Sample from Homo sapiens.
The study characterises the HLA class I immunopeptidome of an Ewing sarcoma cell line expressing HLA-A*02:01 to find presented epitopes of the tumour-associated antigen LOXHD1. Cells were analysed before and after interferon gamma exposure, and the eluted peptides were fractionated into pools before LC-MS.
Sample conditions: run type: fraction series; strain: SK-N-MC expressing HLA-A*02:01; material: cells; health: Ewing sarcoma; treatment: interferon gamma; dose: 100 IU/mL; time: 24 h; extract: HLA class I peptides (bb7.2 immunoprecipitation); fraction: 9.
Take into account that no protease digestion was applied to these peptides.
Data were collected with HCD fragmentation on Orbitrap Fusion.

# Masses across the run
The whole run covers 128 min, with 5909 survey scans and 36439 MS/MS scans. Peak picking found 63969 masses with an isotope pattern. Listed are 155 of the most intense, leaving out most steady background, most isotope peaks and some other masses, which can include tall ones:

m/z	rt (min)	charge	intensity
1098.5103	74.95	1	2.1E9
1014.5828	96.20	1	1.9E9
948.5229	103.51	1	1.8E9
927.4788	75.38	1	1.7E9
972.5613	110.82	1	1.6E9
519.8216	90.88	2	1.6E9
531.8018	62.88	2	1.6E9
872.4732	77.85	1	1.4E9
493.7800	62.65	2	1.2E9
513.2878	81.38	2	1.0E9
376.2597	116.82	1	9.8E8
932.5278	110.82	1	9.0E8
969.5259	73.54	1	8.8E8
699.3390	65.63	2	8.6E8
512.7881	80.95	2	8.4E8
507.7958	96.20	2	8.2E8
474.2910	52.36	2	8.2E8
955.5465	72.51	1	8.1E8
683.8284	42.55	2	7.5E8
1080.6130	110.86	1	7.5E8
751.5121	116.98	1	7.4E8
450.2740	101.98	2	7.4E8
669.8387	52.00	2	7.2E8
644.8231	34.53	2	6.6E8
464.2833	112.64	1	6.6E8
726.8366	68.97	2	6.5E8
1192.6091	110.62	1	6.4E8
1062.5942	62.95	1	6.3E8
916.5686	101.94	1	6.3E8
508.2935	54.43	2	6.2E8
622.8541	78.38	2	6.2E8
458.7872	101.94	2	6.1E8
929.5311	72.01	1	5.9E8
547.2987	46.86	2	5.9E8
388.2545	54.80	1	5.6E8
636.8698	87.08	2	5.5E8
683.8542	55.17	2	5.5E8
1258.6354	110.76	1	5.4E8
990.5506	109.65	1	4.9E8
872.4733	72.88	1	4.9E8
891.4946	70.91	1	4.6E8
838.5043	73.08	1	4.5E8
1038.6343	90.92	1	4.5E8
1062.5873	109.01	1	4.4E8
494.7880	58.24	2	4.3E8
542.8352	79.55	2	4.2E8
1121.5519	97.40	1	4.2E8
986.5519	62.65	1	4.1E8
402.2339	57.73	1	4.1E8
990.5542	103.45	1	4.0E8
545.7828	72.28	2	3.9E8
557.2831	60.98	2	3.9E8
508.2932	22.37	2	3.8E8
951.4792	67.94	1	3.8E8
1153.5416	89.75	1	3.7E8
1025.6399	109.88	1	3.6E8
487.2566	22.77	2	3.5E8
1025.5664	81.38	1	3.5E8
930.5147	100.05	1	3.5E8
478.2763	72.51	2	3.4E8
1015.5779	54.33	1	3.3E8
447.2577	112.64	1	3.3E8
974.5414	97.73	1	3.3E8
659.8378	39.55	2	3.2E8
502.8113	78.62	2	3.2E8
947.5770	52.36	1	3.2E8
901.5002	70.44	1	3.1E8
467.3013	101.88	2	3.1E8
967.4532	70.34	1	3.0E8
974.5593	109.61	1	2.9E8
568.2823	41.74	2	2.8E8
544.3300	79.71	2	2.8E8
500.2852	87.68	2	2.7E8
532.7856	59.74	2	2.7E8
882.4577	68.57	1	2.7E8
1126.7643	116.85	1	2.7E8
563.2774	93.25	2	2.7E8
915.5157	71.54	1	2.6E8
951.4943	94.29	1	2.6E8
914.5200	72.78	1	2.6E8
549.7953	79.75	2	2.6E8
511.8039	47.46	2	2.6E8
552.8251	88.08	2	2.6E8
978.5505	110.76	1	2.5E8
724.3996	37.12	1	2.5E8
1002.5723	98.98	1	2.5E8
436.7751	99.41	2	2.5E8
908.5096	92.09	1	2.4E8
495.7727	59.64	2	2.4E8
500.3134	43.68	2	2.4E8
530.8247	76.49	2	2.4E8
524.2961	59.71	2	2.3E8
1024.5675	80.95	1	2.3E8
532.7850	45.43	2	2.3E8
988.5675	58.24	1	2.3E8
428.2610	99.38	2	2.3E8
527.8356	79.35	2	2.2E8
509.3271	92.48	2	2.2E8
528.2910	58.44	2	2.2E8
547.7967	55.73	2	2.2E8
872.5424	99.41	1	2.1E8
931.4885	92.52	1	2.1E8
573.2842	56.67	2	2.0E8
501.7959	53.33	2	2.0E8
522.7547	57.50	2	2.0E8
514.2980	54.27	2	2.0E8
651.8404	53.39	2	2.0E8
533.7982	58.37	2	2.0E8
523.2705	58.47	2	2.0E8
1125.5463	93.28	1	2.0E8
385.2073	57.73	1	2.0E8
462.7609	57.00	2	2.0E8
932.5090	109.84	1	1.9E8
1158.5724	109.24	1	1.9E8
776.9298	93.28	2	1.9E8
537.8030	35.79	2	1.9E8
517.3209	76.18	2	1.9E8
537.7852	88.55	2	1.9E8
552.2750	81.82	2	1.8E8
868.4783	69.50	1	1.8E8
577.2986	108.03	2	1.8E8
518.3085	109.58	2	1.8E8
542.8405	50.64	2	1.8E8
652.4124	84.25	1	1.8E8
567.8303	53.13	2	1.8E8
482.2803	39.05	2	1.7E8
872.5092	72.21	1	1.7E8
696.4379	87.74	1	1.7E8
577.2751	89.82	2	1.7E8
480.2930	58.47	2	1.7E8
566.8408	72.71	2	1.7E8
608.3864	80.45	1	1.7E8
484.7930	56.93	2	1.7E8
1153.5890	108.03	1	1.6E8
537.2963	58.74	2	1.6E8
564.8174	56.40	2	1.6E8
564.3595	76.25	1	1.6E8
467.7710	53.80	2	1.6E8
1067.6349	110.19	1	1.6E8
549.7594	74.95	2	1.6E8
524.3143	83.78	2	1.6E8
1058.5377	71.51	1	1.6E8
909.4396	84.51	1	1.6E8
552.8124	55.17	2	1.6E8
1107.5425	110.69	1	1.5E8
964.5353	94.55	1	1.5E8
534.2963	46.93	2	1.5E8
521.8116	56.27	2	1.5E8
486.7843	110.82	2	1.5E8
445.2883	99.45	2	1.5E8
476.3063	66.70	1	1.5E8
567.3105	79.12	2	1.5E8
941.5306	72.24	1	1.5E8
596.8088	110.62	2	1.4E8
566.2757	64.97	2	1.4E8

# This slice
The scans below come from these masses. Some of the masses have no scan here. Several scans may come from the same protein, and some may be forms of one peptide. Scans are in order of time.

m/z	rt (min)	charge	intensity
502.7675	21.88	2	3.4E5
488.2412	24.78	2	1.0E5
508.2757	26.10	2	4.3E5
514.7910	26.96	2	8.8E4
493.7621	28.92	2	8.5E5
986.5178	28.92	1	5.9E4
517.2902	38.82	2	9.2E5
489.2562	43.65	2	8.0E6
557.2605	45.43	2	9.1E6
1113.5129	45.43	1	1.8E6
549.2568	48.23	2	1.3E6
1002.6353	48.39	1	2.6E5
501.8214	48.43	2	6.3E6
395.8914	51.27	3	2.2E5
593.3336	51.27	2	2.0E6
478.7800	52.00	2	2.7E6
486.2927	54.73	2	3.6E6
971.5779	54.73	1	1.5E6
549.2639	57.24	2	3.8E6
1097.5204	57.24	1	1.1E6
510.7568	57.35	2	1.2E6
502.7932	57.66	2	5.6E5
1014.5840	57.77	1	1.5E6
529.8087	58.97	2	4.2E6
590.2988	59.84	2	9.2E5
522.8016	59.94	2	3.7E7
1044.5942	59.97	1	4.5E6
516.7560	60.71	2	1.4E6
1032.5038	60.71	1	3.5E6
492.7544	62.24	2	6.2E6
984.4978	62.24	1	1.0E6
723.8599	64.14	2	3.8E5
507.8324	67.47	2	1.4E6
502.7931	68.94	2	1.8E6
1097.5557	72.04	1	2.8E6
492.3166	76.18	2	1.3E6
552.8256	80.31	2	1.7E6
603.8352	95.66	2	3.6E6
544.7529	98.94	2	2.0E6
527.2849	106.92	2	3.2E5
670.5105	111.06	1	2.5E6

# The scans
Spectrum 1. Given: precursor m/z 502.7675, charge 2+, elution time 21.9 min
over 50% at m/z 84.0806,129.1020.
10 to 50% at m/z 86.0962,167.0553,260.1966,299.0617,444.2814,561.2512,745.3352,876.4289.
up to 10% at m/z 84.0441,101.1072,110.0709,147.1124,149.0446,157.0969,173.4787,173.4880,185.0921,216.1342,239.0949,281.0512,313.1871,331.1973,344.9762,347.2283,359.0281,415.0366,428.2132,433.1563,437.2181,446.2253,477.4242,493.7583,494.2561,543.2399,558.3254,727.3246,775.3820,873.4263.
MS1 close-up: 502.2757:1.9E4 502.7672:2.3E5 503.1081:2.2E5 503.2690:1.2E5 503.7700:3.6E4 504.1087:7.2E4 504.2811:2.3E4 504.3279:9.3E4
Labelled peaks:
260.1966,y2+
347.2283,y3+
444.2814,y4+
775.3820,y7+
876.4289,y8+
446.2253,b4+
561.2512,b5+
745.3352,b7+
873.4263,b8+
437.2181,b8++
428.2132,b4-H2O+
543.2399,b5-H2O+
727.3246,b7-H2O+
101.1072,a1+
493.7583,precursor-H2O++
494.2561,precursor-NH3++
313.1871,internal-PSK
433.1563,internal-TSED
84.0441,imm. E-H2O
84.0806,imm. K-NH3
86.0962,imm. L/I
Possible identities:
#1 KTSEDPSKL | 99%
From: Indoleamine 2,3-dioxygenase 1 (IDO1, P14902)

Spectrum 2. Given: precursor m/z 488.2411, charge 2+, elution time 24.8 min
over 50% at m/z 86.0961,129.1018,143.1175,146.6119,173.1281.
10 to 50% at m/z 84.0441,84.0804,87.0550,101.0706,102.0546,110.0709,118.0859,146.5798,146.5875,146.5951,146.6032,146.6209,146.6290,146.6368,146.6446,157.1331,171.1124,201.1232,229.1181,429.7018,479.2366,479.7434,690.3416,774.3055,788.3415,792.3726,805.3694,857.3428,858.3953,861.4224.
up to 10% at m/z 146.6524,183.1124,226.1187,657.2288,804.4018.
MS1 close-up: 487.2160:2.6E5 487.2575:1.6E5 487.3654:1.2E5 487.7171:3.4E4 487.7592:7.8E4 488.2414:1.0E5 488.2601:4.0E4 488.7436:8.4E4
Labelled peaks:
118.0859,y1+
690.3416,y6+
805.3694,y7+
171.1124,b2+
858.3953,b8+
429.7018,b8++
229.1181,y2-H2O+
788.3415,y7-NH3+
143.1175,a2+
479.2366,precursor-H2O++
84.0441,imm. E-H2O
84.0804,imm. K-NH3
86.0961,imm. L/I
87.0550,imm. N
102.0546,imm. E
Possible identities:
#1 GLDSNKNEV | 90%
From: Leucine-rich repeat-containing protein 1 (LRRC1, Q9BTT6)

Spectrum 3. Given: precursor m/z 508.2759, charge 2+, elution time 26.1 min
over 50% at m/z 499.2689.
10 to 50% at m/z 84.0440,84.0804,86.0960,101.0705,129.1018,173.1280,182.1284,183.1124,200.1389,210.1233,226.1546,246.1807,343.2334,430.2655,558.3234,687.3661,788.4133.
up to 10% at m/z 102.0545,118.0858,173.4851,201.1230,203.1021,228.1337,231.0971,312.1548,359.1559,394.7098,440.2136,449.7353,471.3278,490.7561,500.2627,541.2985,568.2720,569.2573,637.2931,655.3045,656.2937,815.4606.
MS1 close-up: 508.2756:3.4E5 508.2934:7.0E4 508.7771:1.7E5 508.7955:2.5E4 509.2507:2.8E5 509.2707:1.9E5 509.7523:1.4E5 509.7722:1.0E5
Labelled peaks:
118.0858,y1+
246.1807,y2+
343.2334,y3+
430.2655,y4+
558.3234,y5+
687.3661,y6+
788.4133,y7+
394.7098,y7++
228.1337,b2+
449.7353,b8++
541.2985,y5-NH3+
210.1233,b2-H2O+
312.1548,b3-NH3+
440.2136,b4-H2O+
568.2720,b5-H2O+
569.2573,b5-NH3+
655.3045,b6-H2O+
656.2937,b6-NH3+
101.0705,a1+
200.1389,a2+
499.2689,precursor-H2O++
173.1280,internal-VT-CO
183.1124,internal-VT-H2O
201.1230,internal-VT
203.1021,internal-TE-CO
226.1546,internal-PK
231.0971,internal-TE
359.1559,internal-TEQ
84.0440,imm. E-H2O
84.0804,imm. K-NH3
102.0545,imm. E
Possible identities:
#1 QVTEQSPKV | 99%
From: Zinc finger protein 638 (ZNF638, Q14966)

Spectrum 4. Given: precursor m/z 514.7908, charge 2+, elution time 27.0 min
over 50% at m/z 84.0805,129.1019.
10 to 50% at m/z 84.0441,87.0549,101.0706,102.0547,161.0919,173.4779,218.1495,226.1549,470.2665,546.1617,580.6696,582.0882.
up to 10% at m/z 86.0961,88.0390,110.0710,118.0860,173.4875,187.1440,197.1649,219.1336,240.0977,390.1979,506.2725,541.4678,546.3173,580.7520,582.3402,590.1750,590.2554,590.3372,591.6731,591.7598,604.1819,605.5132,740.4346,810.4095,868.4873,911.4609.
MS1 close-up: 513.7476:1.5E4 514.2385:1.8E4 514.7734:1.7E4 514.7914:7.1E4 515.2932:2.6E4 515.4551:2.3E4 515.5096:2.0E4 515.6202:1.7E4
Labelled peaks:
161.0919,y2+
740.4346,b6+
868.4873,b7+
470.2665,b8++
506.2725,precursor-NH3++
84.0441,imm. E-H2O
84.0805,imm. K-NH3
86.0961,imm. L/I
101.0706,imm. Q
102.0547,imm. E
Possible identities:
#1 KILEQQQAA | 90%
From: Uncharacterized protein C19orf47 (C19orf47, Q8N9M1)

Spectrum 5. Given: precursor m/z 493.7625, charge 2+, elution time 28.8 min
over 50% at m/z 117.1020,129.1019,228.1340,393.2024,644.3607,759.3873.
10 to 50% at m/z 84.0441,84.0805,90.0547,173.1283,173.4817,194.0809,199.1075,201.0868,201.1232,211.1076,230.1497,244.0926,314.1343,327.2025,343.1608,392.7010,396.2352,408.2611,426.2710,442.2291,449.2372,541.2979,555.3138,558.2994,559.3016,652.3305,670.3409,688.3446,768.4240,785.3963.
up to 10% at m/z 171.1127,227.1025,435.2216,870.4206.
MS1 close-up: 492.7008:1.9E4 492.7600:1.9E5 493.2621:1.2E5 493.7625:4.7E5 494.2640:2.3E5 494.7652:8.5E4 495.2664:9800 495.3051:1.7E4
Labelled peaks:
90.0547,y1+
644.3607,y6+
759.3873,y7+
228.1340,b2+
343.1608,b3+
768.4240,b7+
449.2372,b8++
201.0868,y2-H2O+
870.4206,y8-NH3+
435.2216,y8-H2O++
211.1076,b2-NH3+
652.3305,b6-NH3+
171.1127,internal-PT-CO
199.1075,internal-PT
230.1497,internal-TK
244.0926,internal-QD
314.1343,internal-DPT
327.2025,internal-PTK
426.2710,internal-PTKV
442.2291,internal-DPTK
555.3138,internal-PTKVE
84.0441,imm. E-H2O
84.0805,imm. K-NH3
Possible identities:
#1 VQDPTKVEA | 99%
From: U4/U6 small nuclear ribonucleoprotein Prp3 (PRPF3, O43395)

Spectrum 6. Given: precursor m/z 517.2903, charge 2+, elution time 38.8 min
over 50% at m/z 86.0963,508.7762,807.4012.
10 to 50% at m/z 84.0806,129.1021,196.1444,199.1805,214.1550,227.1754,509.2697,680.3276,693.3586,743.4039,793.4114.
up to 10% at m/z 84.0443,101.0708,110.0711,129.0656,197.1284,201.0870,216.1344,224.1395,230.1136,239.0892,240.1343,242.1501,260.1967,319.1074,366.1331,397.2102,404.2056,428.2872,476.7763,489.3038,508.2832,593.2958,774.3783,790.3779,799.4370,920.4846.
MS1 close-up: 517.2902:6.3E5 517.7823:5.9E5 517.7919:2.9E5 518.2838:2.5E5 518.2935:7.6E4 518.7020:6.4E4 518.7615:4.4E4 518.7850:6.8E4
Labelled peaks:
260.1967,y2+
489.3038,y4+
693.3586,y6+
807.4012,y7+
404.2056,y7++
920.4846,y8+
227.1754,b2+
774.3783,b7+
743.4039,y7-CH4SO+
790.3779,y7-NH3+
199.1805,a2+
508.2832,precursor-H2O++
508.7762,precursor-NH3++
230.1136,internal-TQ
319.1074,internal-NGM(ox)
84.0443,imm. Q-NH3
84.0806,imm. K-NH3
86.0963,imm. L/I
101.0708,imm. Q
Possible identities:
#1 LLNGM(ox)TQKL | 99%
From: Nucleoporin NDC1 (NDC1, Q9BTX1)

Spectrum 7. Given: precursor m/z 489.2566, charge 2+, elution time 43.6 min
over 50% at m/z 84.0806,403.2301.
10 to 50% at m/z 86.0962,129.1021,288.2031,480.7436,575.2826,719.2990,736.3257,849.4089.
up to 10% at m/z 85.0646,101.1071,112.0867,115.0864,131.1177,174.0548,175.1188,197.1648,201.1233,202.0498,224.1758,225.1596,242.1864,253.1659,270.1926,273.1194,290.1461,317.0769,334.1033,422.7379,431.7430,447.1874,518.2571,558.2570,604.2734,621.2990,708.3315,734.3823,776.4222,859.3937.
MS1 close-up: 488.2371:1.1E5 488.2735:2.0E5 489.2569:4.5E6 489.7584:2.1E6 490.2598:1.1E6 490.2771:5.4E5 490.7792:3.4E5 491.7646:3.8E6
Labelled peaks: no ion series assigned
Possible identities: unidentified

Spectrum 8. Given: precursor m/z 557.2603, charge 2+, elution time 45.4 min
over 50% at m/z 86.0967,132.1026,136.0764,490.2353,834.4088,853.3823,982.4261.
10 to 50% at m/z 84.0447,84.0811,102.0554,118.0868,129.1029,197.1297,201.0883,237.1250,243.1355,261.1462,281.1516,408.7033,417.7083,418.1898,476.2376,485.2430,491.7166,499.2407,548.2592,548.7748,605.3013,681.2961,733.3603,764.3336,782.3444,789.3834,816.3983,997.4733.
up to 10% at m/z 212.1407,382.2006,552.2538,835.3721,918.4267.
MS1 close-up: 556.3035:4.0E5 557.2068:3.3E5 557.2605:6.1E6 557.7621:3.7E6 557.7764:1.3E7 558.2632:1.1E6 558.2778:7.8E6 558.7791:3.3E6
Labelled peaks:
132.1026,y1+
261.1462,y2+
552.2538,b4+
681.2961,b5+
782.3444,b6+
853.3823,b7+
982.4261,b8+
491.7166,b8++
243.1355,y2-H2O+
212.1407,b2-CH4SO+
764.3336,b6-H2O+
789.3834,b7-CH4SO+
835.3721,b7-H2O+
418.1898,b7-H2O++
918.4267,b8-CH4SO+
548.2592,precursor-H2O++
201.0883,internal-AE
84.0447,imm. E-H2O
84.0811,imm. K-NH3
86.0967,imm. L/I
102.0554,imm. E
Possible identities:
#1 KM(ox)FEETAEL | 99%
From: Centrosomal protein of 44 kDa (CEP44, Q9C0F1)
Apparently also in the isolation window: KM(ox)SELQTYV (2+, m/z 557.78): y1+ 118.0868, y2+ 281.1516, y3+ 382.2006, b5+ 605.3013, b6+ 733.3603, b7+ 834.4088, b8+ 997.4733

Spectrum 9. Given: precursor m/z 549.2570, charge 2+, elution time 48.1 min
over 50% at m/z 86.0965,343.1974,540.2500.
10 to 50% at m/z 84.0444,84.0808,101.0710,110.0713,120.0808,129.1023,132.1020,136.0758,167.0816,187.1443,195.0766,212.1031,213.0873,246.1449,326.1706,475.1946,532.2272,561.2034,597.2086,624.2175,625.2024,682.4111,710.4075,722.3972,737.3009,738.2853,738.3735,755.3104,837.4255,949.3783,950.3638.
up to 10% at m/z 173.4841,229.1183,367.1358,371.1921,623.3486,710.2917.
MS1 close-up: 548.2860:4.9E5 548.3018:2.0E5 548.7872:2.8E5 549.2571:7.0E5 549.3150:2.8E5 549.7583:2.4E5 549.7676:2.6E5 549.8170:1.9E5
Labelled peaks:
132.1020,y1+
246.1449,y2+
343.1974,y3+
755.3104,b6+
229.1183,y2-NH3+
326.1706,y3-NH3+
212.1031,b2-CH4SO+
624.2175,b5-H2O+
625.2024,b5-NH3+
737.3009,b6-H2O+
738.2853,b6-NH3+
949.3783,b8-NH3+
475.1946,b8-NH3++
101.0710,a1+
540.2500,precursor-H2O++
367.1358,internal-DNH
84.0444,imm. Q-NH3
86.0965,imm. L/I
110.0713,imm. H
Possible identities:
#1 QM(ox)DNHLPNL | 90%
From: Kinesin-like protein KIF14 (KIF14, Q15058)

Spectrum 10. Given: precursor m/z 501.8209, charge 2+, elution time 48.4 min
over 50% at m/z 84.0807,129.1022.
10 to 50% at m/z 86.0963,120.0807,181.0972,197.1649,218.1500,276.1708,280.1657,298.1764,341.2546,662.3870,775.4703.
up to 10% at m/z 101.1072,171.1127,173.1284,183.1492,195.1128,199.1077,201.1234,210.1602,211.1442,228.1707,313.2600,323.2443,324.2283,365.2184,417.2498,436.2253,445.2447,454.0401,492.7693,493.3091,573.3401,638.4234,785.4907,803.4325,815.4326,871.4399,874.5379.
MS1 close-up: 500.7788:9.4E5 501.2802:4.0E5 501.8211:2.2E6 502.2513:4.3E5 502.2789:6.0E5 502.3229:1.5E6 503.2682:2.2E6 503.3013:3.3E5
Labelled peaks:
218.1500,y2+
365.2184,y3+
662.3870,y6+
775.4703,y7+
874.5379,y8+
228.1707,b2+
341.2546,b3+
638.4234,b6+
785.4907,b7+
201.1234,y2-NH3+
210.1602,b2-H2O+
211.1442,b2-NH3+
323.2443,b3-H2O+
324.2283,b3-NH3+
101.1072,a1+
313.2600,a3+
493.3091,precursor-NH3++
280.1657,internal-PTV-H2O
298.1764,internal-PTV
445.2447,internal-PTVF
573.3401,internal-PTVFK
84.0807,imm. K-NH3
86.0963,imm. L/I
120.0807,imm. F
Possible identities:
#1 KVIPTVFKA | 99%
From: Indoleamine 2,3-dioxygenase 1 (IDO1, P14902)

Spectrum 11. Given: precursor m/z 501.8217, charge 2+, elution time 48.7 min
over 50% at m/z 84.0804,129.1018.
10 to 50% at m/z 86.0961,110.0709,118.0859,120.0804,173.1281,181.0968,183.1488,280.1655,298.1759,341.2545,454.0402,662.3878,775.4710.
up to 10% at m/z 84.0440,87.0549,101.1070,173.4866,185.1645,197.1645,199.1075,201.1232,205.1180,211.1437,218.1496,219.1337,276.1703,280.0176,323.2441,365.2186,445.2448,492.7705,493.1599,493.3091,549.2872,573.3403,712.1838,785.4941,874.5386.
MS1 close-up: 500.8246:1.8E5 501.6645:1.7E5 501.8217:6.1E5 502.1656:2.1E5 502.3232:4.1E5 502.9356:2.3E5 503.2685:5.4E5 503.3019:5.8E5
Same precursor as scan 10 and at about the same time. Recurring here: scan 10's b3+, b7+, y2+, y3+, y6+, y7+ and y8+.
Labelled peaks:
218.1496,y2+
365.2186,y3+
662.3878,y6+
775.4710,y7+
874.5386,y8+
341.2545,b3+
785.4941,b7+
201.1232,y2-NH3+
211.1437,b2-NH3+
323.2441,b3-H2O+
101.1070,a1+
493.3091,precursor-NH3++
280.1655,internal-PTV-H2O
298.1759,internal-PTV
445.2448,internal-PTVF
573.3403,internal-PTVFK
84.0804,imm. K-NH3
86.0961,imm. L/I
120.0804,imm. F
Possible identities:
#1 KVIPTVFKA | 99%
From: Indoleamine 2,3-dioxygenase 1 (IDO1, P14902)

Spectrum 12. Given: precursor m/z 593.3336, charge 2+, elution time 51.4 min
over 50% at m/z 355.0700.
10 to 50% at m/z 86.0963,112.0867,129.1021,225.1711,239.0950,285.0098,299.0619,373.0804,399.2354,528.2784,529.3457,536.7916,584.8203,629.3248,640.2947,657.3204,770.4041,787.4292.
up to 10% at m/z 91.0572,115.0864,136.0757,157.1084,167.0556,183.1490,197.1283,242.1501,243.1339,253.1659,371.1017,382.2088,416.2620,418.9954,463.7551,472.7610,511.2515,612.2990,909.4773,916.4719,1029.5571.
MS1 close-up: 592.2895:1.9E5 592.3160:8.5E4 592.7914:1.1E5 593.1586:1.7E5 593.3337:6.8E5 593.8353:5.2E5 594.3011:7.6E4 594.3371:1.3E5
Labelled peaks:
416.2620,y3+
529.3457,y4+
787.4292,y6+
916.4719,y7+
1029.5571,y8+
399.2354,b3+
528.2784,b4+
657.3204,b5+
770.4041,b6+
463.7551,b7++
242.1501,y2-H2O+
243.1339,y2-NH3+
253.1659,b2-NH3+
382.2088,b3-NH3+
511.2515,b4-NH3+
640.2947,b5-NH3+
909.4773,b7-NH3+
629.3248,a5+
584.8203,precursor-NH3++
86.0963,imm. L/I
112.0867,imm. R-NH3
Possible identities:
#1 RLEEELRQL | 99%
From: Cytoskeleton-associated protein 4 (CKAP4, Q07065) (or a close relative)

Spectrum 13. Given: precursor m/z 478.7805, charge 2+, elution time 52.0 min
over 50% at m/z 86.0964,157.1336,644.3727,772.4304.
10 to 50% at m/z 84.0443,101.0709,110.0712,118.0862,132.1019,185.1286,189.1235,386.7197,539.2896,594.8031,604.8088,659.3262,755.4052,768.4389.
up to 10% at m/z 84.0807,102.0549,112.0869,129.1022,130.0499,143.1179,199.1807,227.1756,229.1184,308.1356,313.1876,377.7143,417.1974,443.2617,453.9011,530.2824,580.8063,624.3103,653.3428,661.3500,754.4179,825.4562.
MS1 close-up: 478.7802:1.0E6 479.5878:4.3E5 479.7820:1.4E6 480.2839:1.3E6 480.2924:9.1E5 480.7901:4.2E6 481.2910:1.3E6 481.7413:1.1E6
Labelled peaks:
132.1019,y1+
189.1235,y2+
644.3727,y6+
772.4304,y7+
386.7197,y7++
443.2617,y8++
185.1286,b2+
313.1876,b3+
768.4389,b7+
825.4562,b8+
754.4179,y7-H2O+
755.4052,y7-NH3+
377.7143,y7-H2O++
157.1336,a2+
84.0443,imm. E-H2O
86.0964,imm. L/I
101.0709,imm. Q
102.0549,imm. E
112.0869,imm. R-NH3
Possible identities:
#1 ALQGRLEGL | 99%
From: Cytoskeleton-associated protein 4 (CKAP4, Q07065)

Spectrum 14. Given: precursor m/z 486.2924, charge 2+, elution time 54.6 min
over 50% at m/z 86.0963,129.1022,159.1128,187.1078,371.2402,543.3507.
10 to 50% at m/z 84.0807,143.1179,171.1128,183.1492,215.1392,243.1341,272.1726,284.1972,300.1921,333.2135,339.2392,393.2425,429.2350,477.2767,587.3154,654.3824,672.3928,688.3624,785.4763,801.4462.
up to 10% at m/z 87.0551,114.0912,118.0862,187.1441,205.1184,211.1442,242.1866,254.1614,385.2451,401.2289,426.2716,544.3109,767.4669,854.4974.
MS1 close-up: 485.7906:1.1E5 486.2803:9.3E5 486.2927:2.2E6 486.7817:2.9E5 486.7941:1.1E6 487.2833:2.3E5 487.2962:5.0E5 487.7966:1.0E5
Labelled peaks:
118.0862,y1+
205.1184,y2+
333.2135,y3+
543.3507,y5+
672.3928,y6+
785.4763,y7+
393.2425,y7++
187.1078,b2+
300.1921,b3+
429.2350,b4+
767.4669,b7+
854.4974,b8+
215.1392,y4-NH3++
654.3824,y6-H2O+
159.1128,a2+
183.1492,internal-PI-CO
211.1442,internal-PI
242.1866,internal-IK
243.1341,internal-LE
339.2392,internal-PIK
426.2716,internal-PIKS
84.0807,imm. K-NH3
86.0963,imm. L/I
Possible identities:
#1 SVLEPIKSV | 99%
From: Zinc finger protein 638 (ZNF638, Q14966)

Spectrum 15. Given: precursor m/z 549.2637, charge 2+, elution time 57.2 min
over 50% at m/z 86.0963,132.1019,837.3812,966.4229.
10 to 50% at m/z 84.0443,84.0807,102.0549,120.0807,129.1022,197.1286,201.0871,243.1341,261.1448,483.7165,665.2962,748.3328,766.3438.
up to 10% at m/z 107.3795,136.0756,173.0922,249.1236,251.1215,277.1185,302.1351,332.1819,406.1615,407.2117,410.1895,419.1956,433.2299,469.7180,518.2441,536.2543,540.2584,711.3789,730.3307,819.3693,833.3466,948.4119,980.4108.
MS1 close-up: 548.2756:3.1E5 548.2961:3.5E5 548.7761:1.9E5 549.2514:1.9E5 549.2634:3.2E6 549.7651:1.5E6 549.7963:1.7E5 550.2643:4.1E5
Relative to scan 8, this peptide measures about 15.99 Da lighter. Recurring here: that scan's y1+ and y2+. Shifted by that mass: that scan's b4+ to 536.2543, b5+ to 665.2962, b6+ to 766.3438, b7+ to 837.3812, b8+ to 966.4229.
Labelled peaks:
132.1019,y1+
261.1448,y2+
332.1819,y3+
433.2299,y4+
407.2117,b3+
536.2543,b4+
665.2962,b5+
766.3438,b6+
837.3812,b7+
419.1956,b7++
966.4229,b8+
483.7165,b8++
243.1341,y2-H2O+
518.2441,b4-H2O+
748.3328,b6-H2O+
819.3693,b7-H2O+
410.1895,b7-H2O++
948.4119,b8-H2O+
540.2584,precursor-H2O++
173.0922,internal-TA
201.0871,internal-AE
249.1236,internal-FE-CO
277.1185,internal-FE
302.1351,internal-ETA
406.1615,internal-FEE
84.0443,imm. E-H2O
84.0807,imm. K-NH3
86.0963,imm. L/I
102.0549,imm. E
120.0807,imm. F
Possible identities:
#1 KMFEETAEL | 99%
From: Centrosomal protein of 44 kDa (CEP44, Q9C0F1)

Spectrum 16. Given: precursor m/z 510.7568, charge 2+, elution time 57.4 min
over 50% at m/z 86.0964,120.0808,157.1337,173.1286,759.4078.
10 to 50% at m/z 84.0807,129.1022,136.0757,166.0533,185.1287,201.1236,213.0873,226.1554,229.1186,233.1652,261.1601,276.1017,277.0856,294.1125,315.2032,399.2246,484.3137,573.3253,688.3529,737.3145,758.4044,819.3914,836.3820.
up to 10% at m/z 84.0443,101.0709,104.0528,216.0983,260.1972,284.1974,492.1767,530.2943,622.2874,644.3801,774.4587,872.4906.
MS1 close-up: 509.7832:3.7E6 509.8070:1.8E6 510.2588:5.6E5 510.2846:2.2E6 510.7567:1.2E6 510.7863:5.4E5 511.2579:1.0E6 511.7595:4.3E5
Labelled peaks:
166.0533,y1+
294.1125,y2+
622.2874,y5+
737.3145,y6+
836.3820,y7+
185.1287,b2+
284.1974,b3+
399.2246,b4+
276.1017,y2-H2O+
277.0856,y2-NH3+
492.1767,y4-NH3+
157.1337,a2+
84.0443,imm. Q-NH3
86.0964,imm. L/I
101.0709,imm. Q
104.0528,imm. M
Possible identities:
#1 ALVDISQQM(ox) | 99%
From: Attractin (ATRN, O75882)

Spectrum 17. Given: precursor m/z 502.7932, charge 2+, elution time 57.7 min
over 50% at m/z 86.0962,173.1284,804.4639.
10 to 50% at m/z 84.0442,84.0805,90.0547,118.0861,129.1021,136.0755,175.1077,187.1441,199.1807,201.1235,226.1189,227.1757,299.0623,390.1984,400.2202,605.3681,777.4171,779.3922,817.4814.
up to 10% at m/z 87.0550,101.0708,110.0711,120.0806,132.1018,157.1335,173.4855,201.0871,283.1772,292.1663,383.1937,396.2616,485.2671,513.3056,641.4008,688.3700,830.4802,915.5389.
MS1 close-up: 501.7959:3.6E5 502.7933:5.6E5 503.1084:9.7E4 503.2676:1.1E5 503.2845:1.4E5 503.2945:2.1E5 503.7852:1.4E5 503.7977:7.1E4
Labelled peaks:
118.0861,y1+
175.1077,y2+
400.2202,y4+
513.3056,y5+
641.4008,y6+
804.4639,y7+
201.1235,b2+
605.3681,b5+
830.4802,b7+
383.1937,y4-NH3+
173.1284,a2+
226.1189,internal-PQ
292.1663,internal-YK
84.0442,imm. Q-NH3
84.0805,imm. K-NH3
86.0962,imm. L/I
101.0708,imm. Q
136.0755,imm. Y
Possible identities:
#1 SLYKIPQGV | 99%
From: DNA transposase THAP9 (THAP9, Q9H5L6)

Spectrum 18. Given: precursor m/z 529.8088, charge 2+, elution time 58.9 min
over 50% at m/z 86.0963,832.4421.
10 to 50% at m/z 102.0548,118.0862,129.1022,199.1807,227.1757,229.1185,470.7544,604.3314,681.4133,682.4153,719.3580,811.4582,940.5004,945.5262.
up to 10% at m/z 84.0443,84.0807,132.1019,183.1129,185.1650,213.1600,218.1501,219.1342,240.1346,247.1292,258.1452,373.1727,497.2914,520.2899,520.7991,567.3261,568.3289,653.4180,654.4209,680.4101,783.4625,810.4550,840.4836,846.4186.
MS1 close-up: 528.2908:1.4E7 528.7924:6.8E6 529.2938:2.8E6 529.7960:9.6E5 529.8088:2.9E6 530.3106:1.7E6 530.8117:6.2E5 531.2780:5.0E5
Labelled peaks:
218.1501,y2+
604.3314,y6+
719.3580,y7+
832.4421,y8+
945.5262,y9+
227.1757,b2+
199.1807,a2+
520.7991,precursor-H2O++
229.1185,internal-LD
240.1346,internal-EK-H2O
258.1452,internal-EK
373.1727,internal-LDSG
84.0443,imm. E-H2O
84.0807,imm. K-NH3
86.0963,imm. L/I
102.0548,imm. E
Possible identities:
#1 ILLDSGLEKA | 85%
#2 LLIDKAIDTG | 10%
From: Kinesin-like protein KIF14 (KIF14, Q15058)

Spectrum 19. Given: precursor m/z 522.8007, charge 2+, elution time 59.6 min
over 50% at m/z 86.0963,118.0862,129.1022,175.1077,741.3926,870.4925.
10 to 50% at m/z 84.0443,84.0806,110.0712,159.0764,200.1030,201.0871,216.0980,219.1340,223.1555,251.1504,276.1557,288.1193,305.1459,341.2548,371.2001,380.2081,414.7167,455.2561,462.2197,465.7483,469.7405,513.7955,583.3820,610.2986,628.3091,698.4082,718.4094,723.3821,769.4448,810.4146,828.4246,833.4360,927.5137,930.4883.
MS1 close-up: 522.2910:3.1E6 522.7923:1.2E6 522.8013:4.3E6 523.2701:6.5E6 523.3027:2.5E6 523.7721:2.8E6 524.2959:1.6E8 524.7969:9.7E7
Labelled peaks:
118.0862,y1+
175.1077,y2+
276.1557,y3+
462.2197,y5+
341.2548,b3+
583.3820,b5+
698.4082,b6+
769.4448,b7+
870.4925,b8+
927.5137,b9+
455.2561,b9-H2O++
513.7955,precursor-H2O++
159.0764,internal-TG
288.1193,internal-DAT
84.0443,imm. E-H2O
84.0806,imm. K-NH3
86.0963,imm. L/I
Possible identities:
#1 KLVELDATGV | 99%
From: Protein zyg-11 homolog B (ZYG11B, Q9C0D3)
Apparently also in the isolation window: HLFETISQA (2+, m/z 523.27): b2+ 251.1504, y3+ 305.1459, b5+ 628.3091, b6+ 741.3926, b7+ 828.4246

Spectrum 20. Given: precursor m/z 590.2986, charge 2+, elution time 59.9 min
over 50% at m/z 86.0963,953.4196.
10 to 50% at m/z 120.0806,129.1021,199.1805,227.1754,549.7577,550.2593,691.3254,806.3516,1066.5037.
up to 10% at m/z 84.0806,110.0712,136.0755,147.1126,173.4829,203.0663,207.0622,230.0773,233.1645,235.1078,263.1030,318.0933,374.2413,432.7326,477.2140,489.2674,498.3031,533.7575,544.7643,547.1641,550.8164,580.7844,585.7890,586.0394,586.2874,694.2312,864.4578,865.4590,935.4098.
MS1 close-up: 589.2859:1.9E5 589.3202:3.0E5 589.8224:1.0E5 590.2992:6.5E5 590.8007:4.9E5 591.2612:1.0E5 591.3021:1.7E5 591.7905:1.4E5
Labelled peaks:
147.1126,y1+
953.4196,y8+
477.2140,y8++
1066.5037,y9+
533.7575,y9++
227.1754,b2+
374.2413,b3+
489.2674,b4+
691.3254,b6+
806.3516,b7+
129.1021,y1-H2O+
586.2874,y5-H2O+
935.4098,y8-H2O+
199.1805,a2+
203.0663,internal-DS
230.0773,internal-DN
235.1078,internal-FD-CO
263.1030,internal-FD
318.0933,internal-DSD
84.0806,imm. K-NH3
86.0963,imm. L/I
120.0806,imm. F
Possible identities:
#1 ILFDSDDNIK | 99%
From: Transmembrane protein 132B (TMEM132B, Q14DG7)

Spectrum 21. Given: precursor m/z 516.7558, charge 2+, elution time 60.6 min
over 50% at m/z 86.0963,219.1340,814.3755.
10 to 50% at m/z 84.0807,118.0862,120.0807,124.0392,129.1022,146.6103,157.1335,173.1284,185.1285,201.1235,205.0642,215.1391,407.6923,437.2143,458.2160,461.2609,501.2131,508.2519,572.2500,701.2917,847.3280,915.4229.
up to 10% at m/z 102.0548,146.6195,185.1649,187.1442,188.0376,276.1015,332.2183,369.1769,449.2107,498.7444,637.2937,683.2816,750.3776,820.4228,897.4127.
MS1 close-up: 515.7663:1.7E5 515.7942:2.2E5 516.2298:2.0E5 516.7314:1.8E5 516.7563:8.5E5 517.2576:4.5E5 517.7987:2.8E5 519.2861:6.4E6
Labelled peaks:
118.0862,y1+
219.1340,y2+
332.2183,y3+
461.2609,y4+
205.0642,b2+
276.1015,b3+
501.2131,b6+
572.2500,b7+
701.2917,b8+
814.3755,b9+
915.4229,b10+
201.1235,y2-H2O+
437.2143,b6-CH4SO+
508.2519,b7-CH4SO+
637.2937,b8-CH4SO+
683.2816,b8-H2O+
750.3776,b9-CH4SO+
897.4127,b10-H2O+
187.1442,internal-IT-CO
215.1391,internal-IT
369.1769,internal-PAAE
86.0963,imm. L/I
102.0548,imm. E
Possible identities:
#1 GM(ox)AGPAAEITV | 99%
From: Transcription factor E2F4 (E2F4, Q16254)

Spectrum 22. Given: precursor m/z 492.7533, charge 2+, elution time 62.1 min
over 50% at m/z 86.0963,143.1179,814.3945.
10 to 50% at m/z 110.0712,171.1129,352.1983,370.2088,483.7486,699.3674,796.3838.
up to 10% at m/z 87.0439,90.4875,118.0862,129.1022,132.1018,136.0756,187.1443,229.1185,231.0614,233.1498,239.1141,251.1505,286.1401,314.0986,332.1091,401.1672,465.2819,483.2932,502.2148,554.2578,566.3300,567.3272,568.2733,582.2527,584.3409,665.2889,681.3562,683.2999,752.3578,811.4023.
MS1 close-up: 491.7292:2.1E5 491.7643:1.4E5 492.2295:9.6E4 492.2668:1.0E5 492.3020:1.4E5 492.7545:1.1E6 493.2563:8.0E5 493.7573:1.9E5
Labelled peaks:
132.1018,y1+
233.1498,y2+
370.2088,y3+
483.2932,y4+
584.3409,y5+
699.3674,y6+
814.3945,y7+
171.1129,b2+
286.1401,b3+
401.1672,b4+
502.2148,b5+
752.3578,b7+
352.1983,y3-H2O+
465.2819,y4-H2O+
566.3300,y5-H2O+
681.3562,y6-H2O+
796.3838,y7-H2O+
143.1179,a2+
483.7486,precursor-H2O++
229.1185,internal-LD
231.0614,internal-DD
239.1141,internal-HT
251.1505,internal-LH
314.0986,internal-DDT-H2O
332.1091,internal-DDT
86.0963,imm. L/I
110.0712,imm. H
Possible identities:
#1 GLDDTLHTI | 99%
From: Selenocysteine insertion sequence-binding protein 2 (SECISBP2, Q96T21)

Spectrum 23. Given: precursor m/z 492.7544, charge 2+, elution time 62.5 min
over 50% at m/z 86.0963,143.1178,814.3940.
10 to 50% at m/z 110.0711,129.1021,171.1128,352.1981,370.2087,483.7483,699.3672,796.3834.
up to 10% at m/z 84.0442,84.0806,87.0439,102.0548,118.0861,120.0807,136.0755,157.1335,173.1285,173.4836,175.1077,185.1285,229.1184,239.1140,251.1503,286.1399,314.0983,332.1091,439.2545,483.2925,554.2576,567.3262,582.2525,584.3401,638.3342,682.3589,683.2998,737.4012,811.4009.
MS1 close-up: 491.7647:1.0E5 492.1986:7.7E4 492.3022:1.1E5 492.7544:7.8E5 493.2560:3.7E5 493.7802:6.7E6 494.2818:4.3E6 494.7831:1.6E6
Same precursor as scan 22 and at about the same time. The peaks in common include scan 22's b2+, b3+, y3+, y4+, y5+, y6+ and y7+.
Labelled peaks:
370.2087,y3+
483.2925,y4+
584.3401,y5+
699.3672,y6+
814.3940,y7+
171.1128,b2+
286.1399,b3+
352.1981,y3-H2O+
796.3834,y7-H2O+
143.1178,a2+
483.7483,precursor-H2O++
229.1184,internal-LD
239.1140,internal-HT
251.1503,internal-LH
314.0983,internal-DDT-H2O
332.1091,internal-DDT
86.0963,imm. L/I
110.0711,imm. H
Possible identities:
#1 GLDDTLHTI | 99%
From: Selenocysteine insertion sequence-binding protein 2 (SECISBP2, Q96T21)

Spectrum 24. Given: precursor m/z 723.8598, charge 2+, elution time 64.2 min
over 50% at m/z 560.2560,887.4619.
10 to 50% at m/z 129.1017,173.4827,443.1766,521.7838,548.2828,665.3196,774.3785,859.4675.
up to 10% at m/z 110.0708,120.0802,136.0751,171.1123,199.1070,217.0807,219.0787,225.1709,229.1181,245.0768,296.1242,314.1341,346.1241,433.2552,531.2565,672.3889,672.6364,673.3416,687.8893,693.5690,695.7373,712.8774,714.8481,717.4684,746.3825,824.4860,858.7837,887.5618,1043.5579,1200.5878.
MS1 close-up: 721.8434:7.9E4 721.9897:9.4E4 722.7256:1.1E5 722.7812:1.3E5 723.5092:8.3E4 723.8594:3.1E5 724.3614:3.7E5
Labelled peaks:
560.2560,y5+
673.3416,y6+
433.2552,b3+
548.2828,b4+
774.3785,b6+
887.4619,b7+
1200.5878,b10+
665.3196,b11++
229.1181,y2-H2O+
531.2565,b4-NH3+
746.3825,a6+
859.4675,a7+
714.8481,precursor-H2O++
171.1123,internal-PT-CO
199.1070,internal-PT
217.0807,internal-TD
245.0768,internal-DE
296.1242,internal-PTD-H2O
314.1341,internal-PTD
346.1241,internal-TDE
443.1766,internal-PTDE
136.0751,imm. Y
Possible identities:
#1 RIYDPEIPTDEV | 99%
From: Zinc finger protein 638 (ZNF638, Q14966)

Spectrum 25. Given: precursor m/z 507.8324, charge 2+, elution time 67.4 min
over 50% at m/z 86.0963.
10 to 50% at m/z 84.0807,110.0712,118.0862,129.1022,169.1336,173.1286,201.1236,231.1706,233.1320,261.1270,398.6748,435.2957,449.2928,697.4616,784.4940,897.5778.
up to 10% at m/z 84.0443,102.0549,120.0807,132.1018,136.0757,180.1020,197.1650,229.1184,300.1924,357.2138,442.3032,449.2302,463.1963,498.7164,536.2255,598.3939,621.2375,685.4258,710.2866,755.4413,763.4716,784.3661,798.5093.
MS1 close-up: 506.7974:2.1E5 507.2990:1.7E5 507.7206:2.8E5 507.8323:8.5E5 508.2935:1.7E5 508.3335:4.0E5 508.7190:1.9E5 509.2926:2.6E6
Labelled peaks:
118.0862,y1+
231.1706,y2+
598.3939,b5+
697.4616,b6+
784.4940,b7+
897.5778,b8+
449.2928,b8++
300.1924,y3-H2O+
173.1286,internal-SL-CO
201.1236,internal-SL
229.1184,internal-DI
357.2138,internal-LKD
84.0807,imm. K-NH3
86.0963,imm. L/I
Possible identities:
#1 KLKDIVSLV | 95%
From: Fatty acid CoA ligase Acsl3 (ACSL3, O95573)

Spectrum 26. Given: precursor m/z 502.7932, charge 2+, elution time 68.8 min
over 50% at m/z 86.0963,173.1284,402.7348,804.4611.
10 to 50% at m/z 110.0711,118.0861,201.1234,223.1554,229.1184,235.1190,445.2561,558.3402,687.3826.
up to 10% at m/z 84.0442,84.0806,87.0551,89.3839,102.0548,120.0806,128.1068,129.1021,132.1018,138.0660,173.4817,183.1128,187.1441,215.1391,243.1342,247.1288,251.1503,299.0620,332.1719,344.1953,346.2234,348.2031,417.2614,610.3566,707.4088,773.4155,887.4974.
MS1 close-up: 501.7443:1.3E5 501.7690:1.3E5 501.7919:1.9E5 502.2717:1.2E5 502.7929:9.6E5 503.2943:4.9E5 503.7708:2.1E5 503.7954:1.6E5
Labelled peaks:
118.0861,y1+
247.1288,y2+
610.3566,y5+
707.4088,y6+
804.4611,y7+
402.7348,y7++
201.1234,b2+
887.4974,b8+
229.1184,y2-H2O+
183.1128,b2-H2O+
173.1284,a2+
215.1391,internal-LE-CO
223.1554,internal-HI-CO
235.1190,internal-PH
243.1342,internal-LE
251.1503,internal-HI
332.1719,internal-PPH
348.2031,internal-PHI
445.2561,internal-LPPH
558.3402,internal-PPHIL
687.3826,internal-PPHILE
84.0442,imm. E-H2O
86.0963,imm. L/I
102.0548,imm. E
110.0711,imm. H
Possible identities:
#1 SLPPHILEV | 99%
From: Probable ATP-dependent RNA helicase DDX23 (DDX23, Q9BUQ8)

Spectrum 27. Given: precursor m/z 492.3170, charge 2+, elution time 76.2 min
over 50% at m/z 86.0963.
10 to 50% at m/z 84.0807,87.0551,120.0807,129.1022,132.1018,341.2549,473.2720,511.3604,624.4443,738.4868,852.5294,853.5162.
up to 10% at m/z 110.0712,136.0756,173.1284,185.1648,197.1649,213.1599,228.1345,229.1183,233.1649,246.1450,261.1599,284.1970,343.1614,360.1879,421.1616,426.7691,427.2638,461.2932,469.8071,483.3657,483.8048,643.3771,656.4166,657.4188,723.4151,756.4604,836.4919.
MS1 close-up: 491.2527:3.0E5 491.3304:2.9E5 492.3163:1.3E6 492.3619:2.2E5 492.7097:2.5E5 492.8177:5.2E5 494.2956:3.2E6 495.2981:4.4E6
Labelled peaks:
132.1018,y1+
246.1450,y2+
360.1879,y3+
473.2720,y4+
643.3771,y6+
756.4604,y7+
341.2549,b3+
511.3604,b5+
624.4443,b6+
738.4868,b7+
852.5294,b8+
426.7691,b8++
228.1345,y2-H2O+
229.1183,y2-NH3+
343.1614,y3-NH3+
483.3657,a5+
483.8048,precursor-NH3++
185.1648,internal-VL-CO
213.1599,internal-VL
284.1970,internal-LGL
84.0807,imm. K-NH3
86.0963,imm. L/I
87.0551,imm. N
Possible identities:
#1 KVLGLLNNI | 99%
From: Protein zyg-11 homolog B (ZYG11B, Q9C0D3) (or a close relative)

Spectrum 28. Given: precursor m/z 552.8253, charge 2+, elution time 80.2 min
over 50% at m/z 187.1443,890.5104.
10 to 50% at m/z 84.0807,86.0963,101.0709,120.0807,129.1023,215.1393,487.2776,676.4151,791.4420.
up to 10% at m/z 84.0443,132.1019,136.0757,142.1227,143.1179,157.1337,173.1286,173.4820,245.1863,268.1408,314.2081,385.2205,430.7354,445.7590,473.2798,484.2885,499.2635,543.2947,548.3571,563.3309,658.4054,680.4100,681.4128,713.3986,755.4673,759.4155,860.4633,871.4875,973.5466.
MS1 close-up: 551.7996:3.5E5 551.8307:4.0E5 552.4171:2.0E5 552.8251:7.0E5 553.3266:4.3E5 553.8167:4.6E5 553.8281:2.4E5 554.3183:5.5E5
Labelled peaks:
132.1019,y1+
245.1863,y2+
548.3571,y4+
676.4151,y5+
791.4420,y6+
890.5104,y7+
445.7590,y7++
215.1393,b2+
314.2081,b3+
713.3986,b6+
860.4633,b7+
430.7354,b7++
973.5466,b8+
487.2776,b8++
187.1443,a2+
499.2635,internal-VDQR
84.0443,imm. Q-NH3
86.0963,imm. L/I
101.0709,imm. Q
120.0807,imm. F
Possible identities:
#1 TLVDQRFLI | 99%
From: Meckelin (TMEM67, Q5HYA8)

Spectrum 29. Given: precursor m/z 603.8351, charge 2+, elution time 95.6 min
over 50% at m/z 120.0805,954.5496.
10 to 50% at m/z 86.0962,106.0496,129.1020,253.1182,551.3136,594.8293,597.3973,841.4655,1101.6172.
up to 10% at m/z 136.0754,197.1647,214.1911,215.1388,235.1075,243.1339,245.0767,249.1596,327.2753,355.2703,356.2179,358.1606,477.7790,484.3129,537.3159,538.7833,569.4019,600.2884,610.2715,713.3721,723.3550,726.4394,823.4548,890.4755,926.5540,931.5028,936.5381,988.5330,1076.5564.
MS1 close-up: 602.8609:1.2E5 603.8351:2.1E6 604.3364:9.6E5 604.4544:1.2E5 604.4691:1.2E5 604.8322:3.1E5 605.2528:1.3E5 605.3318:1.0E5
Labelled peaks:
106.0496,y1+
253.1182,y2+
610.2715,y5+
723.3550,y6+
355.2703,b3+
484.3129,b4+
597.3973,b5+
726.4394,b6+
841.4655,b7+
954.5496,b8+
477.7790,b8++
1101.6172,b9+
551.3136,b9++
235.1075,y2-H2O+
823.4548,b7-H2O+
936.5381,b8-H2O+
214.1911,a2+
327.2753,a3+
569.4019,a5+
926.5540,a8+
594.8293,precursor-H2O++
215.1388,internal-LE-CO
243.1339,internal-LE
245.0767,internal-ED
356.2179,internal-ILE
358.1606,internal-IED
86.0962,imm. L/I
120.0805,imm. F
Possible identities:
#1 KILEIEDLFS | 99%
From: Protein PALS1 (PALS1, Q8N3R9)

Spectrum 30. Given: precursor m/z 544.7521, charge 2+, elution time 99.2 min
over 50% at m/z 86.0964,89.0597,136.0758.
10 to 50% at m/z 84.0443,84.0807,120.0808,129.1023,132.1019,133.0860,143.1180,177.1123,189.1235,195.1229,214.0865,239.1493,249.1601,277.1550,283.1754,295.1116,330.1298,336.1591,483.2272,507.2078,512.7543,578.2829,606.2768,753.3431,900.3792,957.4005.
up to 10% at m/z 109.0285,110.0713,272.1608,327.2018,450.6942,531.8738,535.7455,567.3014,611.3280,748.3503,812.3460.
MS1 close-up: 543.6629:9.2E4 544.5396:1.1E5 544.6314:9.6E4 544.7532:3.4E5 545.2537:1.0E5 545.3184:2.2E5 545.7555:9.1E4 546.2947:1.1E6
Labelled peaks:
132.1019,y1+
189.1235,y2+
336.1591,y3+
483.2272,y4+
812.3460,y7+
277.1550,b2+
507.2078,b4+
606.2768,b5+
753.3431,b6+
900.3792,b7+
957.4005,b8+
272.1608,y3-CH4SO+
748.3503,y7-CH4SO+
249.1601,a2+
578.2829,a5+
512.7543,precursor-CH4SO++
535.7455,precursor-H2O++
295.1116,internal-FM(ox)
330.1298,internal-DDV
86.0964,imm. L/I
120.0808,imm. F
136.0758,imm. Y
Possible identities:
#1 YIDDVFM(ox)GL | 99%
From: Lactosylceramide 1,3-N-acetyl-beta-D-glucosaminyltransferase (B3GNT5, Q9BYG0)

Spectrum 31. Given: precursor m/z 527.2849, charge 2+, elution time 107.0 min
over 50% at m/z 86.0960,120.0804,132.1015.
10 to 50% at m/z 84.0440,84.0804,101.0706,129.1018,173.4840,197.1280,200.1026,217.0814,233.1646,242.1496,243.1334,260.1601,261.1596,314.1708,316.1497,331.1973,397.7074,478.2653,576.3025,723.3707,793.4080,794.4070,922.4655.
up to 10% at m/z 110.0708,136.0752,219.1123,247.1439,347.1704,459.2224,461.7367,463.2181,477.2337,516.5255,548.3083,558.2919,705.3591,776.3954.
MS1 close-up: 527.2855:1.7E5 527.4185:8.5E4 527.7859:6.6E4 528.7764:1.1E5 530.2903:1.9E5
Labelled peaks:
132.1015,y1+
260.1601,y2+
331.1973,y3+
478.2653,y4+
793.4080,y7+
261.1596,b2+
477.2337,b4+
576.3025,b5+
723.3707,b6+
794.4070,b7+
922.4655,b8+
242.1496,y2-H2O+
243.1334,y2-NH3+
314.1708,y3-NH3+
459.2224,b4-H2O+
558.2919,b5-H2O+
705.3591,b6-H2O+
776.3954,b7-H2O+
233.1646,a2+
548.3083,a5+
200.1026,internal-AQ
217.0814,internal-SE
219.1123,internal-FA
247.1439,internal-VF
316.1497,internal-SEV
347.1704,internal-FAQ
463.2181,internal-SEVF
84.0440,imm. E-H2O
86.0960,imm. L/I
101.0706,imm. Q
120.0804,imm. F
Possible identities:
#1 FLSEVFAQL | 99%
From: Serine/threonine-protein phosphatase 4 regulatory subunit 3B (PPP4R3B, Q5MIZ7)

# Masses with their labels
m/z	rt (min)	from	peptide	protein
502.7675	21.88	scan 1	KTSEDPSKL	IDO1
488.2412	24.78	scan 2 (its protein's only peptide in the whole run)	GLDSNKNEV	LRRC1 (rests on one peptide)
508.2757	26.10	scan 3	QVTEQSPKV	ZNF638
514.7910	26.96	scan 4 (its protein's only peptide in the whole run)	KILEQQQAA	C19orf47 (rests on one peptide)
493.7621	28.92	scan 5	VQDPTKVEA	PRPF3
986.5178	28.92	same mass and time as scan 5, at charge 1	VQDPTKVEA	PRPF3
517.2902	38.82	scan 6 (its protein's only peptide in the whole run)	LLNGM(ox)TQKL	NDC1 (rests on one peptide)
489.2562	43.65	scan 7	unknown	-
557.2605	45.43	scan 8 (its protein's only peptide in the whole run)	KM(ox)FEETAEL	CEP44 (rests on one peptide)
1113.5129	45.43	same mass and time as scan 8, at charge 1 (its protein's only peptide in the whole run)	KM(ox)FEETAEL	CEP44 (rests on one peptide)
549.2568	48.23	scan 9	QM(ox)DNHLPNL	KIF14
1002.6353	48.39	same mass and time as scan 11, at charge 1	KVIPTVFKA	IDO1
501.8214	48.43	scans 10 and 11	KVIPTVFKA	IDO1
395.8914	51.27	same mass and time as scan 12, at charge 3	RLEEELRQL	CKAP4 (or a close relative)
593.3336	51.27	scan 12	RLEEELRQL	CKAP4 (or a close relative)
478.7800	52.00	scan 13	ALQGRLEGL	CKAP4
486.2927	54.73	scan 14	SVLEPIKSV	ZNF638
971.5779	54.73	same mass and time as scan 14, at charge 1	SVLEPIKSV	ZNF638
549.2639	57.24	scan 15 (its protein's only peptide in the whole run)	KMFEETAEL	CEP44 (rests on one peptide)
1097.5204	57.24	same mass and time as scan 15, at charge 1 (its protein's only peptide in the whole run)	KMFEETAEL	CEP44 (rests on one peptide)
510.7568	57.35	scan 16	ALVDISQQM(ox)	ATRN
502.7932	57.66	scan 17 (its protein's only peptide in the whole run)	SLYKIPQGV	THAP9 (rests on one peptide)
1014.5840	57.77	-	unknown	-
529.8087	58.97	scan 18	ILLDSGLEKA	KIF14
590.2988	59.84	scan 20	ILFDSDDNIK	TMEM132B
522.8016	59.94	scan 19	KLVELDATGV	ZYG11B
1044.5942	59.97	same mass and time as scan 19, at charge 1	KLVELDATGV	ZYG11B
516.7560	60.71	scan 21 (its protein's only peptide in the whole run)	GM(ox)AGPAAEITV	E2F4 (rests on one peptide)
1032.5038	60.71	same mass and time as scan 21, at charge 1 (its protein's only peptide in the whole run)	GM(ox)AGPAAEITV	E2F4 (rests on one peptide)
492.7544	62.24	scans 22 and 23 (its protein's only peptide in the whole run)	GLDDTLHTI	SECISBP2 (rests on one peptide)
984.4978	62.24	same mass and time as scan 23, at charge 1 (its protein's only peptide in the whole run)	GLDDTLHTI	SECISBP2 (rests on one peptide)
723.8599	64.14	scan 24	RIYDPEIPTDEV	ZNF638
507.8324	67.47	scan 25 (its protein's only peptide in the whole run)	KLKDIVSLV	ACSL3 (rests on one peptide)
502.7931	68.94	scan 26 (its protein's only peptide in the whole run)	SLPPHILEV	DDX23 (rests on one peptide)
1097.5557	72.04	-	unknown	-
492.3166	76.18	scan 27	KVLGLLNNI	ZYG11B (or a close relative)
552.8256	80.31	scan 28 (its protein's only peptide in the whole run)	TLVDQRFLI	TMEM67 (rests on one peptide)
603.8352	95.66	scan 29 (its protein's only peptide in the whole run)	KILEIEDLFS	PALS1 (rests on one peptide)
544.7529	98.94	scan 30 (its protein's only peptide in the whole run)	YIDDVFM(ox)GL	B3GNT5 (rests on one peptide)
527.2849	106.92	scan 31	FLSEVFAQL	PPP4R3B
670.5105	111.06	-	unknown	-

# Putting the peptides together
- Scans 1, 10 and 11: 2 peptides of Indoleamine 2,3-dioxygenase 1 (IDO1, P14902). These scans cover residues 179-187 and 366-374 of its 403 residues.
- Scans 3, 14 and 24: 3 peptides of Zinc finger protein 638 (ZNF638, Q14966). These scans cover residues 123-131, 227-238 and 303-311 of its 1978 residues.
- Scans 9 and 18: 2 peptides of Kinesin-like protein KIF14 (KIF14, Q15058). These scans cover residues 795-803 and 1427-1436 of its 1648 residues.
- Scans 12 and 13: 2 peptides of Cytoskeleton-associated protein 4 (CKAP4, Q07065). These scans cover residues 372-380 and 450-458 of its 602 residues. 1 of the peptides could also come from a close relative.
- Scans 19 and 27: 2 peptides of Protein zyg-11 homolog B (ZYG11B, Q9C0D3). These scans cover residues 106-115 and 560-568 of its 744 residues. 1 of the peptides could also come from a close relative.